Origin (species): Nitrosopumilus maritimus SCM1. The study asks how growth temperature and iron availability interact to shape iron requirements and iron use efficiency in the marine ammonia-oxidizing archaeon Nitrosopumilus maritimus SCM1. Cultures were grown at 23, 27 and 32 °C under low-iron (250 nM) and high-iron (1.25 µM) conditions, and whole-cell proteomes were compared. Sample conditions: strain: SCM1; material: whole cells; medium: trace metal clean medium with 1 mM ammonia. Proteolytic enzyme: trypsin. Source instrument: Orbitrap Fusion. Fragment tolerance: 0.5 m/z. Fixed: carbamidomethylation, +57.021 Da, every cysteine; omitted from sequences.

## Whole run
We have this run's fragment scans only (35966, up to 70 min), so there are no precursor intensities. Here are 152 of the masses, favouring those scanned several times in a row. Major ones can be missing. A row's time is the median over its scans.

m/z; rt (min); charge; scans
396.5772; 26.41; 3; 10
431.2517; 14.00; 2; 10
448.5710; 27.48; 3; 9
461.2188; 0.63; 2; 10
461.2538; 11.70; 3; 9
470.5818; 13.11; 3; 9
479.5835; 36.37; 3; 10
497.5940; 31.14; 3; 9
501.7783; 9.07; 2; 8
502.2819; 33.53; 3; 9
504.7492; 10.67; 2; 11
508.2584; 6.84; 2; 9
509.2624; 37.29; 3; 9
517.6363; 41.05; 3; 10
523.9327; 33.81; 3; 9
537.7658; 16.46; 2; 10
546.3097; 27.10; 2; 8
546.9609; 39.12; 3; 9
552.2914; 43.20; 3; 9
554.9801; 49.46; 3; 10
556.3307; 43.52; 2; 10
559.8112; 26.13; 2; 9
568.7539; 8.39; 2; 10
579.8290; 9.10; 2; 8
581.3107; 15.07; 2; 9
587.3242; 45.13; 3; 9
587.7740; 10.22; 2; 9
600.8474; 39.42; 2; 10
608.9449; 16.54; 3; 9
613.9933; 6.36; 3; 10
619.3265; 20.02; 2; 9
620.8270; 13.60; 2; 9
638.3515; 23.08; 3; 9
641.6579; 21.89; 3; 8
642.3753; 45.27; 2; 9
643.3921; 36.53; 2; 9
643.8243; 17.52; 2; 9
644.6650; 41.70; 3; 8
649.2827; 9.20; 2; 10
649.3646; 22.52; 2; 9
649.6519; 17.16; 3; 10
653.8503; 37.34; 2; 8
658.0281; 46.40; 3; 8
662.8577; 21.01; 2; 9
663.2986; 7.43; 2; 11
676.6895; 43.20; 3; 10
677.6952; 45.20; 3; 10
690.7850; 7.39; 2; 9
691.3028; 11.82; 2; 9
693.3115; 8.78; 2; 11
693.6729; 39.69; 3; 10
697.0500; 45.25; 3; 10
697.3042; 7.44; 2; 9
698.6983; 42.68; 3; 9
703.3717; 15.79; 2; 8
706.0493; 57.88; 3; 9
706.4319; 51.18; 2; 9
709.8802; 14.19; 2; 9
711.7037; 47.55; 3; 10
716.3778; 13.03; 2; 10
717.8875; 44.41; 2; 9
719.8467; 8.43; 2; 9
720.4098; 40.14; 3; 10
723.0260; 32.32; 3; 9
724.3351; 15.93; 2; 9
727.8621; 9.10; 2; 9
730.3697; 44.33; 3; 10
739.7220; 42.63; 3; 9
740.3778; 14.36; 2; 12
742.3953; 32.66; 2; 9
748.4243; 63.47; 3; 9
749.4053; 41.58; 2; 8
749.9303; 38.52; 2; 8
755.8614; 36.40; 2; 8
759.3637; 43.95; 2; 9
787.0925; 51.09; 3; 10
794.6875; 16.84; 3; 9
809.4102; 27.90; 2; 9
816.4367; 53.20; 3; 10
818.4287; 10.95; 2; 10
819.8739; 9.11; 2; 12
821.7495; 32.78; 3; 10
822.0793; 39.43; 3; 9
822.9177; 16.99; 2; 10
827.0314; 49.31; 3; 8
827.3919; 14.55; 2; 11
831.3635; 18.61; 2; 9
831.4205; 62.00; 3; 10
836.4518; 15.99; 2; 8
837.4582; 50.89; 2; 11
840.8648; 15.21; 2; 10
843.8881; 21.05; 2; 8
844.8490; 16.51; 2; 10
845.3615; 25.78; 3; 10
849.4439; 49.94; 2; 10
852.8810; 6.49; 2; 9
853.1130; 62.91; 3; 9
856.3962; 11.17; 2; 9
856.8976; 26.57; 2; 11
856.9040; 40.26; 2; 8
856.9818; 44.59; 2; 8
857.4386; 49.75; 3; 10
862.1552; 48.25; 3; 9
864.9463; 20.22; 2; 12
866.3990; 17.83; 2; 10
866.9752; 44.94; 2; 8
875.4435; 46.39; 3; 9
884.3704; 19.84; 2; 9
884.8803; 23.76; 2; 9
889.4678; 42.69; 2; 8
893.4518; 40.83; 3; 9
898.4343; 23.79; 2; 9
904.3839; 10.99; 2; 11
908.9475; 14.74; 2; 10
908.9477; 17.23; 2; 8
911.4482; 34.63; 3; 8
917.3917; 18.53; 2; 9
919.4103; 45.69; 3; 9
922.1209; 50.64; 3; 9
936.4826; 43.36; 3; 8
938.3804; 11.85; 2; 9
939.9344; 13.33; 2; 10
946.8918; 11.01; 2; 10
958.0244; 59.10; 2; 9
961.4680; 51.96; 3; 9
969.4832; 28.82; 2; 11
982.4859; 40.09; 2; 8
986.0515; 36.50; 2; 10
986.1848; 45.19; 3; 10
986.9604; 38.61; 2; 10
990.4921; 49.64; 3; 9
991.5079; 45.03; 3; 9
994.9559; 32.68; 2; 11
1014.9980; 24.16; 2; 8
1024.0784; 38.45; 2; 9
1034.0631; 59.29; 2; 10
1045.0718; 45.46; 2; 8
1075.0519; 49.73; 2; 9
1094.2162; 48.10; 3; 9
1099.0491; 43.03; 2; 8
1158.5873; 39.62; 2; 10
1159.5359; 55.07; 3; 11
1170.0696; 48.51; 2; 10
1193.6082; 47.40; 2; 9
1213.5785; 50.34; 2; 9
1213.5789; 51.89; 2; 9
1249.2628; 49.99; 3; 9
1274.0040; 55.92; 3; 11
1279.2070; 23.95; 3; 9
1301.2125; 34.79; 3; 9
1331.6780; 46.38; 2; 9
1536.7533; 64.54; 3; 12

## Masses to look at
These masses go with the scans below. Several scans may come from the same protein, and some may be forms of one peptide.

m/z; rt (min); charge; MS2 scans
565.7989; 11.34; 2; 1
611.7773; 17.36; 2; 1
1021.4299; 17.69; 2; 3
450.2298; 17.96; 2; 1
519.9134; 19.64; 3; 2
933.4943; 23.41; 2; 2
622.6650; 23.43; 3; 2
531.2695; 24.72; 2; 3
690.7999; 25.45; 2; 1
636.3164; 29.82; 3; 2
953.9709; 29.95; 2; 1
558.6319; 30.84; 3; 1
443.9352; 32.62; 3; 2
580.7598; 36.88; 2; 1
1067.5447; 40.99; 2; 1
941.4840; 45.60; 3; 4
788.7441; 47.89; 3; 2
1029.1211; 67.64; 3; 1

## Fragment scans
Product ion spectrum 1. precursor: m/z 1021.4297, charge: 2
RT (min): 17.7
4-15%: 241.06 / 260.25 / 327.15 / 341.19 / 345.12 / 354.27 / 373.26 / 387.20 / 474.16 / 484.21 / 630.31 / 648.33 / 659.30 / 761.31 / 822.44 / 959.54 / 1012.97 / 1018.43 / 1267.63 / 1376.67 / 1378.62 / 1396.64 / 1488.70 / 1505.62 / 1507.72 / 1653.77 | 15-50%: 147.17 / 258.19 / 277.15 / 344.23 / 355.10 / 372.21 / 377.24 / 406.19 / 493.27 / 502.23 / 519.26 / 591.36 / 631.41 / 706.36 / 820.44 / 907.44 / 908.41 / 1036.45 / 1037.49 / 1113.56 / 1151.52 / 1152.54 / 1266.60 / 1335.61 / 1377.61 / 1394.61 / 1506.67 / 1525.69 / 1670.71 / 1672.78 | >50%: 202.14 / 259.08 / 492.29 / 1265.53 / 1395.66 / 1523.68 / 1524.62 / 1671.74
Possible peptides:
- NSGLFEENDESNDVDTEK: confident, 99%
Matched peaks:
147.17  y1
202.14  b2
241.06  b3-H2O
258.19  y2-H2O
259.08  b3
344.23  a4
354.27  b4-H2O
355.10  b4-NH3
372.21  b4
373.26  b4 M+1
377.24  y3
492.29  y4
493.27  y4 M+1
502.23  b5-NH3
519.26  b5
591.36  y5
630.31  b6-H2O
631.41  b6-NH3
648.33  b6
706.36  y6
820.44  y7
907.44  y8
908.41  y8 M+1
1018.43  y9-H2O
1036.45  y9
1037.49  y9 M+1
1151.52  y10
1152.54  y10 M+1
1265.53  y11
1266.60  y11 M+1
1376.67  y12-H2O
1377.61  y12-NH3
1378.62  y12-NH3 M+1
1394.61  y12
1505.62  y13-H2O
1506.67  y13-NH3
1507.72  y13-NH3 M+1
1523.68  y13
1653.77  y14-NH3
1670.71  y14

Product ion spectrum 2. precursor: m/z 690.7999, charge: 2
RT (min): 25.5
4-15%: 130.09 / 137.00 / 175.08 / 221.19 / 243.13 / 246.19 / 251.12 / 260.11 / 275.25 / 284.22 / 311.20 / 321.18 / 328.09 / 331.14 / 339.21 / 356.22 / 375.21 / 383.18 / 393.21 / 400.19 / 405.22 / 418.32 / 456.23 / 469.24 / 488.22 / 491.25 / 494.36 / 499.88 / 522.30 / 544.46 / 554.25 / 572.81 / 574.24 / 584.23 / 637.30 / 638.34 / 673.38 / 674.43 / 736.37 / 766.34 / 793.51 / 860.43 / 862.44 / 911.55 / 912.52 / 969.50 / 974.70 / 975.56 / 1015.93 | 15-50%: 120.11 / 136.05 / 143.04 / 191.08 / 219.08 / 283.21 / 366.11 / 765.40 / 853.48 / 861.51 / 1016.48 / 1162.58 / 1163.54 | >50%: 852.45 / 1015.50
Possible peptides:
- SMFYSQDEAFR: confident, 99%
Matched peaks:
120.11  imm F
136.05  imm Y
175.08  y1
191.08  a2
219.08  b2
366.11  b3
375.21  y3-H2O
383.18  y6^2
393.21  y3
522.30  y4
637.30  y5
638.34  y5 M+1
765.40  y6
766.34  y6 M+1
852.45  y7
853.48  y7 M+1
1015.50  y8
1162.58  y9
1163.54  y9 M+1

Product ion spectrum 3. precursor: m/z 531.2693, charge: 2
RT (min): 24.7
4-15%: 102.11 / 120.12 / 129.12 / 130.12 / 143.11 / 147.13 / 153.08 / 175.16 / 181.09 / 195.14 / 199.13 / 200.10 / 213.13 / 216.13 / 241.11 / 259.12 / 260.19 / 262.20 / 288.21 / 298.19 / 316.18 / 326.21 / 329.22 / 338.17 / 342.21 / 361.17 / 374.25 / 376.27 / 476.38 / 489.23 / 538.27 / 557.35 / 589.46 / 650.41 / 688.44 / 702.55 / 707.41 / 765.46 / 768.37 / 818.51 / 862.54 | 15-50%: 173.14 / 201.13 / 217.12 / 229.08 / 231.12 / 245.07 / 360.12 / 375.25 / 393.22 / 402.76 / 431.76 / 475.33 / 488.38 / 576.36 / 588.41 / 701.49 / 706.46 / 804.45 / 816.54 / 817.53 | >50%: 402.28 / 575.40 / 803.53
Possible peptides:
- EEPMSLLSR: confident, 99%
Matched peaks:
102.11  a1
175.16  y1
231.12  a2
241.11  b2-H2O
259.12  b2
262.20  y2
288.21  y5^2
338.17  b3-H2O
375.25  y3
376.27  y3 M+1
393.22  y7-H2O^2
402.28  y7^2
488.38  y4
489.23  y4 M+1
557.35  y5-H2O
575.40  y5
576.36  y5 M+1
688.44  y6-H2O
706.46  y6
707.41  y6 M+1
803.53  y7
804.45  y7 M+1

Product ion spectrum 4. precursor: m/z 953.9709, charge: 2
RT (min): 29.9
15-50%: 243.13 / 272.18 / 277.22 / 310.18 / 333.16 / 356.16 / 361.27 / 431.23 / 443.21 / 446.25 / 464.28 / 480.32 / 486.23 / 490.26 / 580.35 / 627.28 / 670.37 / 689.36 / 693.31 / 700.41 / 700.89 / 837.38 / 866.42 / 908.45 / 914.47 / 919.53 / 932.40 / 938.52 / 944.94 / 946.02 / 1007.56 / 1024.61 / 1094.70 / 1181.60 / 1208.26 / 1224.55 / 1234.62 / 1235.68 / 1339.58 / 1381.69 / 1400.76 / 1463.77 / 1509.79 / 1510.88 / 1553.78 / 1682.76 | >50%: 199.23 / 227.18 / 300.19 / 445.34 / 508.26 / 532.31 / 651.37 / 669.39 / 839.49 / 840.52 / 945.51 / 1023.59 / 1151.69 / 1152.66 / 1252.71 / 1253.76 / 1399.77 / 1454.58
Possible peptides:
- SGSFEFTGAALGLHSPNSK: confident, 99%
Matched peaks:
361.27  b4-H2O
445.34  y4
446.25  y4 M+1
480.32  a5
490.26  b5-H2O
508.26  b5
532.31  y5
627.28  a6
651.37  y6-H2O
669.39  y6
670.37  y6 M+1
700.41  y14^2
839.49  y8
866.42  b9-H2O
944.94  precursor-H2O^2
1023.59  y10
1024.61  y10 M+1
1094.70  y11
1151.69  y12
1234.62  y13-H2O
1235.68  y13-NH3
1252.71  y13
1381.69  y14-H2O
1399.77  y14
1400.76  y14 M+1
1510.88  y15-H2O

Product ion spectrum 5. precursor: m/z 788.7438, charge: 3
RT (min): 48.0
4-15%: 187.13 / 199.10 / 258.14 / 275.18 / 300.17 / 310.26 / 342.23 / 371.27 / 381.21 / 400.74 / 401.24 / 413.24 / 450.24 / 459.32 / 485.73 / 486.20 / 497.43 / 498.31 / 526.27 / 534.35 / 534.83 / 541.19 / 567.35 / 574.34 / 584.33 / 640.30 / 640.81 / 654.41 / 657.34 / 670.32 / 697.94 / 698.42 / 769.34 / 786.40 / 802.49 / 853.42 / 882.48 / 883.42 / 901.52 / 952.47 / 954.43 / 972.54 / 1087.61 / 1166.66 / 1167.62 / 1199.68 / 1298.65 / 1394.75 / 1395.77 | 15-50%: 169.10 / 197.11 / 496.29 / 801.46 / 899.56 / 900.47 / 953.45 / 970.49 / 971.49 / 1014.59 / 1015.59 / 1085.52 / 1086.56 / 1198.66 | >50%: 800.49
Possible peptides:
- QEWNVELAPVLADVPEDALQK: confident, 99%
Matched peaks:
258.14  b2
275.18  y2
371.27  y3-NH3
400.74  y7^2
459.32  y4
534.35  y10-H2O^2 or b9^2
541.19  b4-NH3
574.34  y5
640.30  b5-NH3 or b11^2
657.34  b5
697.94  y13^2
769.34  b6-NH3
786.40  b6
800.49  y7
801.46  y7 M+1
899.56  y8
900.47  y8 M+1
952.47  b8-H2O
953.45  b17^2 or b8-NH3
970.49  b8
971.49  b8 M+1
1014.59  y9
1015.59  y9 M+1
1085.52  y10
1086.56  y10 M+1
1166.66  b10
1167.62  b10 M+1
1198.66  y11
1199.68  y11 M+1
1394.75  y13
1395.77  y13 M+1

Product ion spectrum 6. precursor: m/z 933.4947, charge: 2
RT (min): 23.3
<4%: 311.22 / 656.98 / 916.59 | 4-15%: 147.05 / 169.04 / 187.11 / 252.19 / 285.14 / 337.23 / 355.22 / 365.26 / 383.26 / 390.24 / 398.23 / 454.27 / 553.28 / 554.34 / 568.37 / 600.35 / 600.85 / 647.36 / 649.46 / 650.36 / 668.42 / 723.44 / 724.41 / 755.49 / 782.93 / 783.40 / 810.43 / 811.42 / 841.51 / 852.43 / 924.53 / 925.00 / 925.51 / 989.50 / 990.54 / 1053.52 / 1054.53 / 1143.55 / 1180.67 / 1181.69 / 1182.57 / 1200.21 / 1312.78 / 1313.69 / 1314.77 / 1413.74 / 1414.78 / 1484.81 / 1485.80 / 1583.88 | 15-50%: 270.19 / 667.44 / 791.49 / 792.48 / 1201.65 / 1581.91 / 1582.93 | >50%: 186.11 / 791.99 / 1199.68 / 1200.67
Possible peptides:
- ANVPATIPIHEGIYGGEK: confident, 99%
Matched peaks:
147.05  y1
169.04  b2-NH3
186.11  b2
285.14  b3
365.26  b4-NH3
390.24  y4
553.28  y5
554.34  b6
600.35  y11^2
656.98  y12^2
667.44  b7
668.42  b7 M+1
723.44  y7
724.41  y7 M+1
791.49  y15^2
852.43  y8
924.53  precursor-H2O^2
989.50  y9
990.54  y9 M+1
1143.55  b11
1181.69  y11-H2O
1199.68  y11
1312.78  y12
1413.74  y13
1414.78  y13 M+1
1484.81  y14
1581.91  y15
1582.93  y15 M+1

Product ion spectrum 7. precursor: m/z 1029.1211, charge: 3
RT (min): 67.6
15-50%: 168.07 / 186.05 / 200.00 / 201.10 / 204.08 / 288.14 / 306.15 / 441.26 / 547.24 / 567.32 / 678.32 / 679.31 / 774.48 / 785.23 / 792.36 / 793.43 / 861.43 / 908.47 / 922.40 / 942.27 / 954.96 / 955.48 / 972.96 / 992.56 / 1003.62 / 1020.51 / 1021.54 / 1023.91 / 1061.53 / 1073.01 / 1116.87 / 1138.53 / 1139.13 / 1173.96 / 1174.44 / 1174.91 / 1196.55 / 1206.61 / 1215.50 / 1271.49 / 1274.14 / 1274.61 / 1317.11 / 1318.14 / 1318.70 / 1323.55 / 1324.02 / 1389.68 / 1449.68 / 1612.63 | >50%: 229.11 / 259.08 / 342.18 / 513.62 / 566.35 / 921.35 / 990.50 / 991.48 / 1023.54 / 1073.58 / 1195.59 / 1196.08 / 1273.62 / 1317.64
Possible peptides:
- DILVANIDGEYCATDDSCTHSGASLSEGK: probable, 90%
Matched peaks:
186.05  y2-H2O
204.08  y2
229.11  b2
342.18  b3
441.26  b4
942.27  y18^2
1073.58  y11
1174.44  y22^2
1215.50  y12-H2O

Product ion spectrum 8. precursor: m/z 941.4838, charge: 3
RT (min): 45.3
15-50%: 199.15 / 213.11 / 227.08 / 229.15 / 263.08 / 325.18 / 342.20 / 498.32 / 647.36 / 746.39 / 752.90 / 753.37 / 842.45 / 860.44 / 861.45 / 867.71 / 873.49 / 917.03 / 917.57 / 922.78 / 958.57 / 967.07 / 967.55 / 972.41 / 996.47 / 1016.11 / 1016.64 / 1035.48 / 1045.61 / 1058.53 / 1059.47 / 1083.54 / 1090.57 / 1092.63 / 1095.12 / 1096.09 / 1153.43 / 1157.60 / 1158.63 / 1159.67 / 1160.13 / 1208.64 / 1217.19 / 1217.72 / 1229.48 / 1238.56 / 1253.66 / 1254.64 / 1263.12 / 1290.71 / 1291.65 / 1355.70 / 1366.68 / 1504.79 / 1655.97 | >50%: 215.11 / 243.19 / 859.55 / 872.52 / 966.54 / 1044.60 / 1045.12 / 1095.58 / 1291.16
Possible peptides:
- IEFDETGVVLNTPHIVWPGGQMQVR: confident, 99%
Matched peaks:
215.11  a2
243.19  b2
753.37  y13^2
872.52  y8
873.49  y8 M+1
917.03  y16^2
966.54  y17^2
972.41  b9-H2O
1044.60  y19^2
1058.53  y9
1059.47  y9 M+1
1095.58  y20^2
1157.60  y10
1158.63  y10 M+1
1159.67  y21^2
1217.19  y22^2
1290.71  y23^2
1504.79  y13

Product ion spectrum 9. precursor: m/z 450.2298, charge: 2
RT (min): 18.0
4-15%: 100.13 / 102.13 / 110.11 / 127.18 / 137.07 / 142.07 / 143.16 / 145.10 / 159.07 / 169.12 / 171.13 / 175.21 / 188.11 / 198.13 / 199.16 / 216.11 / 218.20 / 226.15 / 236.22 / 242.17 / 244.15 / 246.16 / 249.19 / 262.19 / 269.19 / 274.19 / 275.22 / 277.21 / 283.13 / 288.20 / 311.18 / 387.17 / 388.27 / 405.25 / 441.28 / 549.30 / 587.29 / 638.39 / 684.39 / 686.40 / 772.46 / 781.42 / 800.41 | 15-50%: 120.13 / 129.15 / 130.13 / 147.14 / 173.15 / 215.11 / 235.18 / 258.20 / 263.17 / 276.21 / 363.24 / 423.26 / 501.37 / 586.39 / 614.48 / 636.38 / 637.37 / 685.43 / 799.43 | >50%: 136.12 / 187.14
Possible peptides:
- DVVYFEK: confident, 99%
Matched peaks:
120.13  imm F
129.15  y1-H2O
136.12  imm Y
147.14  y1
187.14  a2
215.11  b2
258.20  y2-H2O
276.21  y2
405.25  y3-H2O
423.26  y3
441.28  precursor-H2O^2
586.39  y4
587.29  y4 M+1
685.43  y5
686.40  y5 M+1

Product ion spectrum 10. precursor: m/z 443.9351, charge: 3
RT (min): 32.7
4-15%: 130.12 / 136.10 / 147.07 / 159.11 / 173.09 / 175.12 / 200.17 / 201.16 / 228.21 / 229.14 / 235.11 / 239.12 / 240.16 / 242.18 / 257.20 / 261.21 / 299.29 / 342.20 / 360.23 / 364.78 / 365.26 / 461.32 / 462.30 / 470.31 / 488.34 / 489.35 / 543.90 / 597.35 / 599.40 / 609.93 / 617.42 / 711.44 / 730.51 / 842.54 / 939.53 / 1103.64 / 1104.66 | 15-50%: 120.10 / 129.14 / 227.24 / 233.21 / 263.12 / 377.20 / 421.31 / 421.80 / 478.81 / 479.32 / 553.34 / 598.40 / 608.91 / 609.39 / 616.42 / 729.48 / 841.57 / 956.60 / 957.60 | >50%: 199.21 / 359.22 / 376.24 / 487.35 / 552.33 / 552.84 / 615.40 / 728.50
Possible peptides:
- ILFDLIQKPSR: confident, 99%
Matched peaks:
120.10  imm F
175.12  y1
199.21  a2
227.24  b2
299.29  y5-H2O^2
342.20  y3-NH3
359.22  y3
360.23  y3 M+1
364.78  y6^2
421.31  y7^2
461.32  a4
478.81  y8^2
487.35  y4
488.34  y4 M+1
552.33  y9^2
597.35  y5-H2O
598.40  y5-NH3
599.40  y5-NH3 M+1
608.91  y10^2
615.40  y5
616.42  y5 M+1
711.44  y6-NH3
728.50  y6
729.48  y6 M+1
841.57  y7
842.54  y7 M+1
939.53  y8-NH3
956.60  y8
957.60  y8 M+1
1103.64  y9

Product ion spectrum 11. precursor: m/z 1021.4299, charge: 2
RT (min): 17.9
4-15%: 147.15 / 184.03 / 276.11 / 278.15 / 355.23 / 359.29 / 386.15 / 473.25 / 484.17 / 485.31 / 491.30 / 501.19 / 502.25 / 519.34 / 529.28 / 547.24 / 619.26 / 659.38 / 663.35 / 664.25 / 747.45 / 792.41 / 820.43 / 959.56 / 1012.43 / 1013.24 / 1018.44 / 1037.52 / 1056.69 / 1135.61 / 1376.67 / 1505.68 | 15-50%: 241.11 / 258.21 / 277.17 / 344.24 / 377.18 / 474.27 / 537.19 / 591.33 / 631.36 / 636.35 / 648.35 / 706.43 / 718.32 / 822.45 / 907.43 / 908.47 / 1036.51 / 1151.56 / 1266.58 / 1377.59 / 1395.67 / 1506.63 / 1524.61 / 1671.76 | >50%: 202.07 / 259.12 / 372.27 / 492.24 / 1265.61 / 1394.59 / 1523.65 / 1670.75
The same precursor as scan 1 and at about the same time. Recurring here: scan 1's y7, y8, y9, y10, y11, y12, y13 and y14.
Possible peptides:
- NSGLFEENDESNDVDTEK: confident, 99%
Matched peaks:
147.15  y1
184.03  b2-H2O
202.07  b2
241.11  b3-H2O
258.21  y2-H2O
259.12  b3
276.11  y2
344.24  a4
355.23  b4-NH3
359.29  y3-H2O
372.27  b4
377.18  y3
474.27  y4-H2O
491.30  a5
492.24  y4
501.19  b5-H2O
502.25  b5-NH3
519.34  b5
591.33  y5
631.36  b6-NH3
648.35  b6
706.43  y6
820.43  y7
907.43  y8
908.47  y8 M+1
1012.43  precursor-H2O^2
1018.44  y9-H2O
1036.51  y9
1037.52  y9 M+1
1135.61  b10
1151.56  y10
1265.61  y11
1266.58  y11 M+1
1376.67  y12-H2O
1377.59  y12-NH3
1394.59  y12
1395.67  y12 M+1
1505.68  y13-H2O
1506.63  y13-NH3
1523.65  y13
1524.61  y13 M+1
1670.75  y14
1671.76  y14 M+1

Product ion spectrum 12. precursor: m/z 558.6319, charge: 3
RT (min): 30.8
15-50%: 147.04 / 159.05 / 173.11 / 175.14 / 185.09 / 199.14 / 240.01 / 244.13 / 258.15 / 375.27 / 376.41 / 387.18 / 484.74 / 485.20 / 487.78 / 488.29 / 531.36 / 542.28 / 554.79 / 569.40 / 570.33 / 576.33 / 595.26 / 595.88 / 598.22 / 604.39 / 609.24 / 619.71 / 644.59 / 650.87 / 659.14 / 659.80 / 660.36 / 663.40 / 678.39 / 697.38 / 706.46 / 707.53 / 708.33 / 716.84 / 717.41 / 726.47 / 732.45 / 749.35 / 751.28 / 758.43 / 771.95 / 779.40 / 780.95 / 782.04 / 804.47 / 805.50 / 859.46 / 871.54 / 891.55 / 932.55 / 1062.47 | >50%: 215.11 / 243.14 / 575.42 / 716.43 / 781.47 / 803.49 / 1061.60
Relative to scan 3, the neutral mass is about 612.35 Da heavier. Recurring here: scan 3's y1, y3, y4, y5, y6 and y7. Shifted by that mass: scan 3's b2 to 871.54 (b7 here).
Possible peptides:
- IELEKEEPMSLLSR: confident, 99%
Matched peaks:
175.14  y1
215.11  a2
243.14  b2
375.27  y3
484.74  b8^2
488.29  y4
531.36  y9^2
575.42  y5
576.33  y5 M+1
595.26  y10^2
659.80  y11^2
706.46  y6
716.43  y12^2
780.95  y13^2
803.49  y7
804.47  y7 M+1
871.54  b7
932.55  y8
1061.60  y9
1062.47  y9 M+1

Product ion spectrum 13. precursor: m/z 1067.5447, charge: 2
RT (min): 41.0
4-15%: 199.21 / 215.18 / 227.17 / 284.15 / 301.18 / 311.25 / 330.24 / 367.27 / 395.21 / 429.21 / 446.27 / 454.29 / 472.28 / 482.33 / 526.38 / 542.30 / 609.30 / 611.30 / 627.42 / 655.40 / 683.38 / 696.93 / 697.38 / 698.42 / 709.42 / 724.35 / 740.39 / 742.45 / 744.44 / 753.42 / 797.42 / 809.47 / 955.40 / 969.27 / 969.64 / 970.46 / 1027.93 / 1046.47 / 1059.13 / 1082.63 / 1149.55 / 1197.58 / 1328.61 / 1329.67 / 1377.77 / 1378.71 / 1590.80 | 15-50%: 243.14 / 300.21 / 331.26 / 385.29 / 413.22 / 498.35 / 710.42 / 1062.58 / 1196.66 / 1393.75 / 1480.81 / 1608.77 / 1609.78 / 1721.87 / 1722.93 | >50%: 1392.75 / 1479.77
Possible peptides:
- LEGILESPVNLCVTYDPSK: confident, 99%
Matched peaks:
215.18  a2
243.14  b2
300.21  b3
331.26  y3
385.29  a4
395.21  b4-H2O
413.22  b4
429.21  y4-NH3
446.27  y4
498.35  a5
526.38  b5
609.30  y5
627.42  a6
655.40  b6
696.93  y12^2
710.42  y6
724.35  b7-H2O
740.39  y13^2
742.45  b7
809.47  y7
969.64  y8
970.46  y8 M+1
1082.63  y9
1196.66  y10
1197.58  y10 M+1
1392.75  y12
1393.75  y12 M+1
1479.77  y13
1480.81  y13 M+1
1590.80  y14-H2O
1608.77  y14
1609.78  y14 M+1
1721.87  y15
1722.93  y15 M+1

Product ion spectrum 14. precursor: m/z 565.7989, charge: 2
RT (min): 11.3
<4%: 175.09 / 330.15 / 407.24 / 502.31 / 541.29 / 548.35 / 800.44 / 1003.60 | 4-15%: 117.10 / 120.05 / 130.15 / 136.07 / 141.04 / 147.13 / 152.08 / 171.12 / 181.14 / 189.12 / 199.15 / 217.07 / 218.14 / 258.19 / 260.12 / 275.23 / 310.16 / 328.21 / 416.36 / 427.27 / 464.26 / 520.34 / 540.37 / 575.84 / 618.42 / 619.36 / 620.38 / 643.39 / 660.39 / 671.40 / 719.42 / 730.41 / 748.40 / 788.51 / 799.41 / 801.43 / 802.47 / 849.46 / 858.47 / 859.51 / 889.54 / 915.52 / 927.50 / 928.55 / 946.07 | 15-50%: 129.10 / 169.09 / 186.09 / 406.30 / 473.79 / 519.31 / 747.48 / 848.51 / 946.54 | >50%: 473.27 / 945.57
Possible peptides:
- GQPTEVIMQK: confident, 99%
Matched peaks:
129.10  y1-H2O
147.13  y1
169.09  b2-NH3
186.09  b2
258.19  y2-NH3
275.23  y2
406.30  y3
407.24  y3 M+1
473.27  y8^2
502.31  y4-NH3
519.31  y4
520.34  y4 M+1
618.42  y5
619.36  y5 M+1
730.41  y6-NH3
747.48  y6
748.40  y6 M+1
848.51  y7
849.46  y7 M+1
927.50  y8-H2O
945.57  y8

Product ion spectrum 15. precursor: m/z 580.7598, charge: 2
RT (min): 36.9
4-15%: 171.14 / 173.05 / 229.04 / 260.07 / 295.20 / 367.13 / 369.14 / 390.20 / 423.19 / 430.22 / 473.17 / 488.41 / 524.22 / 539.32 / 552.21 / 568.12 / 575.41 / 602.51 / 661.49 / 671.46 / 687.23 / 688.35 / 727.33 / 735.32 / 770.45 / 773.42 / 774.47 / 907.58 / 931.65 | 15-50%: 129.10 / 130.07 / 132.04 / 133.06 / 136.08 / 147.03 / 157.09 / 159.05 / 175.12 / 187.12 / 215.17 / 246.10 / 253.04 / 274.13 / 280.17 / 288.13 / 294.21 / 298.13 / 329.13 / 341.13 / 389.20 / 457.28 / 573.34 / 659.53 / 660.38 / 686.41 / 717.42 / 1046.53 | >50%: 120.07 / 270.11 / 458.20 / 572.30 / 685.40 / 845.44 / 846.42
Possible peptides:
- EWCLDYFK: confident, 99%
Matched peaks:
120.07  imm F
129.10  y1-H2O
136.08  imm Y
147.03  y1
159.05  imm W
288.13  a2
294.21  y2
298.13  b2-H2O
423.19  y6^2
457.28  y3
458.20  b3-H2O
572.30  y4
573.34  y4 M+1
685.40  y5
686.41  y5 M+1
845.44  y6
846.42  y6 M+1

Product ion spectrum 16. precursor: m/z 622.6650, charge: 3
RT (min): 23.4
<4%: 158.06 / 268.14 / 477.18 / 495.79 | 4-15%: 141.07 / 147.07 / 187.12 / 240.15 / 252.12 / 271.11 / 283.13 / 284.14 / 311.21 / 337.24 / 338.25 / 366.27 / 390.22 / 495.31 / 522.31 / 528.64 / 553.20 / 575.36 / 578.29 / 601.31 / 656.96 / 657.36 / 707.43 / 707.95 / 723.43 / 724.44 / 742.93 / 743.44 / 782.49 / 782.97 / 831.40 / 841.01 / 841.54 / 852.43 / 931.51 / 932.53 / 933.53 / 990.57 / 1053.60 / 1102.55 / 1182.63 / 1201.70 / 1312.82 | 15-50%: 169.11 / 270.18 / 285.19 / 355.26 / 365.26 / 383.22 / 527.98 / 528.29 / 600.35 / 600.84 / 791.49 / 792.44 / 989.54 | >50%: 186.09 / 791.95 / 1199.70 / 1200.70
The same neutral mass as scan 6, in a different charge state and at about the same time. Recurring here: that scan's y7, y8, y9, y11, y11^2, y12, y12^2 and y15^2.
Possible peptides:
- ANVPATIPIHEGIYGGEK: confident, 99%
Matched peaks:
147.07  y1
158.06  a2
169.11  b2-NH3
186.09  b2
268.14  b3-NH3
285.19  b3
365.26  b4-NH3
390.22  y4
495.31  y9^2
528.29  y15^3
553.20  y5
600.35  y11^2
656.96  y12^2
707.43  y13^2
723.43  y7
724.44  y7 M+1
742.93  y14^2
782.49  y15-H2O^2
791.49  y15^2
841.01  y16^2
852.43  y8
989.54  y9
990.57  y9 M+1
1102.55  y10
1199.70  y11
1312.82  y12

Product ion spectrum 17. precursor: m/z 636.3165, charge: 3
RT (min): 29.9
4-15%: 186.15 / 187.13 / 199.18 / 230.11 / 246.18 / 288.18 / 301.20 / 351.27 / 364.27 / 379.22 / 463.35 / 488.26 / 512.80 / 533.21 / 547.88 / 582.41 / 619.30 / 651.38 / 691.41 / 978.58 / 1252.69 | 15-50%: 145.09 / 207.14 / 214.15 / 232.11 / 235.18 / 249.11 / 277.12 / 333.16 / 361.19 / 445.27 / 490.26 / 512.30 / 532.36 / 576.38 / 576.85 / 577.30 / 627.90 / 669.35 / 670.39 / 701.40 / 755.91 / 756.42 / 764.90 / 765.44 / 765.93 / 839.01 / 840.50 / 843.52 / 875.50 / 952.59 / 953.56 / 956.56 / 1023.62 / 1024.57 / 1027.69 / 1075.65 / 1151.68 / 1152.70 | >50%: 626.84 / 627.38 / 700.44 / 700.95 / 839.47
Same neutral mass as scan 4, in a different charge state and at about the same time. Shared peaks include that scan's y4, y5, y6, y8, y10, y12, y13 and y14^2.
Possible peptides:
- SGSFEFTGAALGLHSPNSK: confident, 99%
Matched peaks:
145.09  b2
214.15  b3-H2O
232.11  b3
361.19  b4-H2O
379.22  b4
445.27  y4
490.26  b5-H2O
512.30  y10^2
532.36  y5
533.21  y5 M+1
547.88  y11^2
576.38  y12^2
626.84  y13^2
651.38  y6-H2O
669.35  y6
670.39  y6 M+1
691.41  y14-H2O^2
700.44  y14^2
755.91  y15-H2O^2
764.90  y15^2
839.47  y8
840.50  y8 M+1
952.59  y9
953.56  y9 M+1
1023.62  y10
1024.57  y10 M+1
1151.68  y12
1152.70  y12 M+1
1252.69  y13

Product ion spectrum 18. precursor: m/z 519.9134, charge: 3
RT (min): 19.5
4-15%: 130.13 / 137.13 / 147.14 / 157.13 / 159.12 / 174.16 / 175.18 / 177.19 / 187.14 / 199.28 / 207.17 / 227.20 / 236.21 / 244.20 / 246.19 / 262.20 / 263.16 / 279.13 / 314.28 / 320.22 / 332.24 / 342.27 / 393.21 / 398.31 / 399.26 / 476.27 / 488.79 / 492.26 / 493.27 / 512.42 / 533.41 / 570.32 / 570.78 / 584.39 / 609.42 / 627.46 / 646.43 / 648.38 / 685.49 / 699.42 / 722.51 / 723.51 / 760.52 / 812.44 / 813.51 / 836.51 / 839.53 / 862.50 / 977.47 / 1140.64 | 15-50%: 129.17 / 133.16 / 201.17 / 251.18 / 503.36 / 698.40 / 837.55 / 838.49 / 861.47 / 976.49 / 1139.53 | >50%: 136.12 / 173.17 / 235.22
Possible peptides:
- YVGVYDYGELHDK: confident, 99%
Matched peaks:
129.17  y1-H2O
136.12  imm Y
147.14  y1
235.22  a2
244.20  y2-H2O
262.20  y2
263.16  b2
320.22  b3
399.26  y3
488.79  y8^2
512.42  y4
570.32  y9^2
648.38  y11^2
698.40  y6
699.42  y6 M+1
861.47  y7
862.50  y7 M+1
976.49  y8
977.47  y8 M+1
1139.53  y9
1140.64  y9 M+1

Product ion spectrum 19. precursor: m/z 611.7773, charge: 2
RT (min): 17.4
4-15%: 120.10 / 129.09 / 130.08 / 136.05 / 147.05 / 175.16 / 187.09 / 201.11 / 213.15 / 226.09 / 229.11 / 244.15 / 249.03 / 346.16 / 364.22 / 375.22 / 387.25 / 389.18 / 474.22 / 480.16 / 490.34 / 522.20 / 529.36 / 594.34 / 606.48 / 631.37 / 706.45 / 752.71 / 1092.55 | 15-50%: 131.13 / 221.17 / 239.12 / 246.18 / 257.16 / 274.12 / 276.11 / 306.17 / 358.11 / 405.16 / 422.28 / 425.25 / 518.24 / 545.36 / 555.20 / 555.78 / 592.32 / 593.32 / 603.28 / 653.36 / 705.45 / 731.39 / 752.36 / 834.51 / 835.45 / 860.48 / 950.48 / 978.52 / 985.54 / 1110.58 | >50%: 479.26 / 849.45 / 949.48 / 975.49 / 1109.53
Possible peptides:
- ICDEILGCDK: confident, 99%
Matched peaks:
129.09  y1-H2O
147.05  y1
244.15  y2-H2O
246.18  a2
274.12  b2
389.18  b3
405.16  y3-NH3
422.28  y3
479.26  y4
480.16  y4 M+1
490.34  a4
518.24  b4
555.20  y9^2
592.32  y5
593.32  y5 M+1
631.37  b5
705.45  y6
706.45  y6 M+1
834.51  y7
835.45  y7 M+1
949.48  y8
950.48  y8 M+1
1109.53  y9
1110.58  y9 M+1

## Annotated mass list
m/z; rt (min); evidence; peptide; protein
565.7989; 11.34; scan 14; GQPTEVIMQK; DUF7482 domain-containing protein (A9A2X2)
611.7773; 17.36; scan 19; ICDEILGCDK; Uncharacterized protein (A9A5Z2)
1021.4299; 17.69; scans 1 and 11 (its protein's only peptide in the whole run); NSGLFEENDESNDVDTEK; Putative adenylate kinase (A9A4X7) (rests on one peptide)
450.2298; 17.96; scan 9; DVVYFEK; Cob(II)yrinic acid a,c-diamide reductase (A9A2V5)
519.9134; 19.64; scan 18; YVGVYDYGELHDK; Uncharacterized protein (A9A5Z2)
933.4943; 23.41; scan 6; ANVPATIPIHEGIYGGEK; DUF7482 domain-containing protein (A9A2X2)
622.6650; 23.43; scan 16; ANVPATIPIHEGIYGGEK; DUF7482 domain-containing protein (A9A2X2)
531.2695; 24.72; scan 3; EEPMSLLSR; DUF7482 domain-containing protein (A9A2X2)
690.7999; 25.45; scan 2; SMFYSQDEAFR; Transcriptional regulator protein-like protein (A9A2J5)
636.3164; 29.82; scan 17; SGSFEFTGAALGLHSPNSK; DUF7482 domain-containing protein (A9A2X2)
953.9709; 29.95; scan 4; SGSFEFTGAALGLHSPNSK; DUF7482 domain-containing protein (A9A2X2)
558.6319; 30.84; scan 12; IELEKEEPMSLLSR; DUF7482 domain-containing protein (A9A2X2)
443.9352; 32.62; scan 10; ILFDLIQKPSR; Transcriptional regulator protein-like protein (A9A2J5)
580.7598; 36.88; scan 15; EWCLDYFK; Transcriptional regulator protein-like protein (A9A2J5)
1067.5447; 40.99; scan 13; LEGILESPVNLCVTYDPSK; Cob(II)yrinic acid a,c-diamide reductase (A9A2V5)
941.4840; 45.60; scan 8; IEFDETGVVLNTPHIVWPGGQMQVR; DUF7482 domain-containing protein (A9A2X2)
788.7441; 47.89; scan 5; QEWNVELAPVLADVPEDALQK; DUF7482 domain-containing protein (A9A2X2)
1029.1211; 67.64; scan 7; DILVANIDGEYCATDDSCTHSGASLSEGK; Rieske (2Fe-2S) domain protein (A9A420)

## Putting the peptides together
- Scans 2, 10 and 15: 3 peptides of Transcriptional regulator protein-like protein (Nmar_1338, A9A2J5). These scans cover residues 22-32 and 231-249 of its 265 residues.
- Scans 3, 4, 5, 6, 8, 12, 14, 16 and 17: 7 peptides of DUF7482 domain-containing protein (Nmar_1753, A9A2X2). These scans cover residues 120-138, 152-193, 214-234 and 300-324 of its 488 residues.
- Scans 9 and 13: 2 peptides of Cob(II)yrinic acid a,c-diamide reductase (Nmar_1736, A9A2V5). These scans cover residues 98-116 and 207-213 of its 236 residues.
- Scans 18 and 19: 2 peptides of Uncharacterized protein (Nmar_1574, A9A5Z2). These scans cover residues 6-15 and 19-31 of its 118 residues.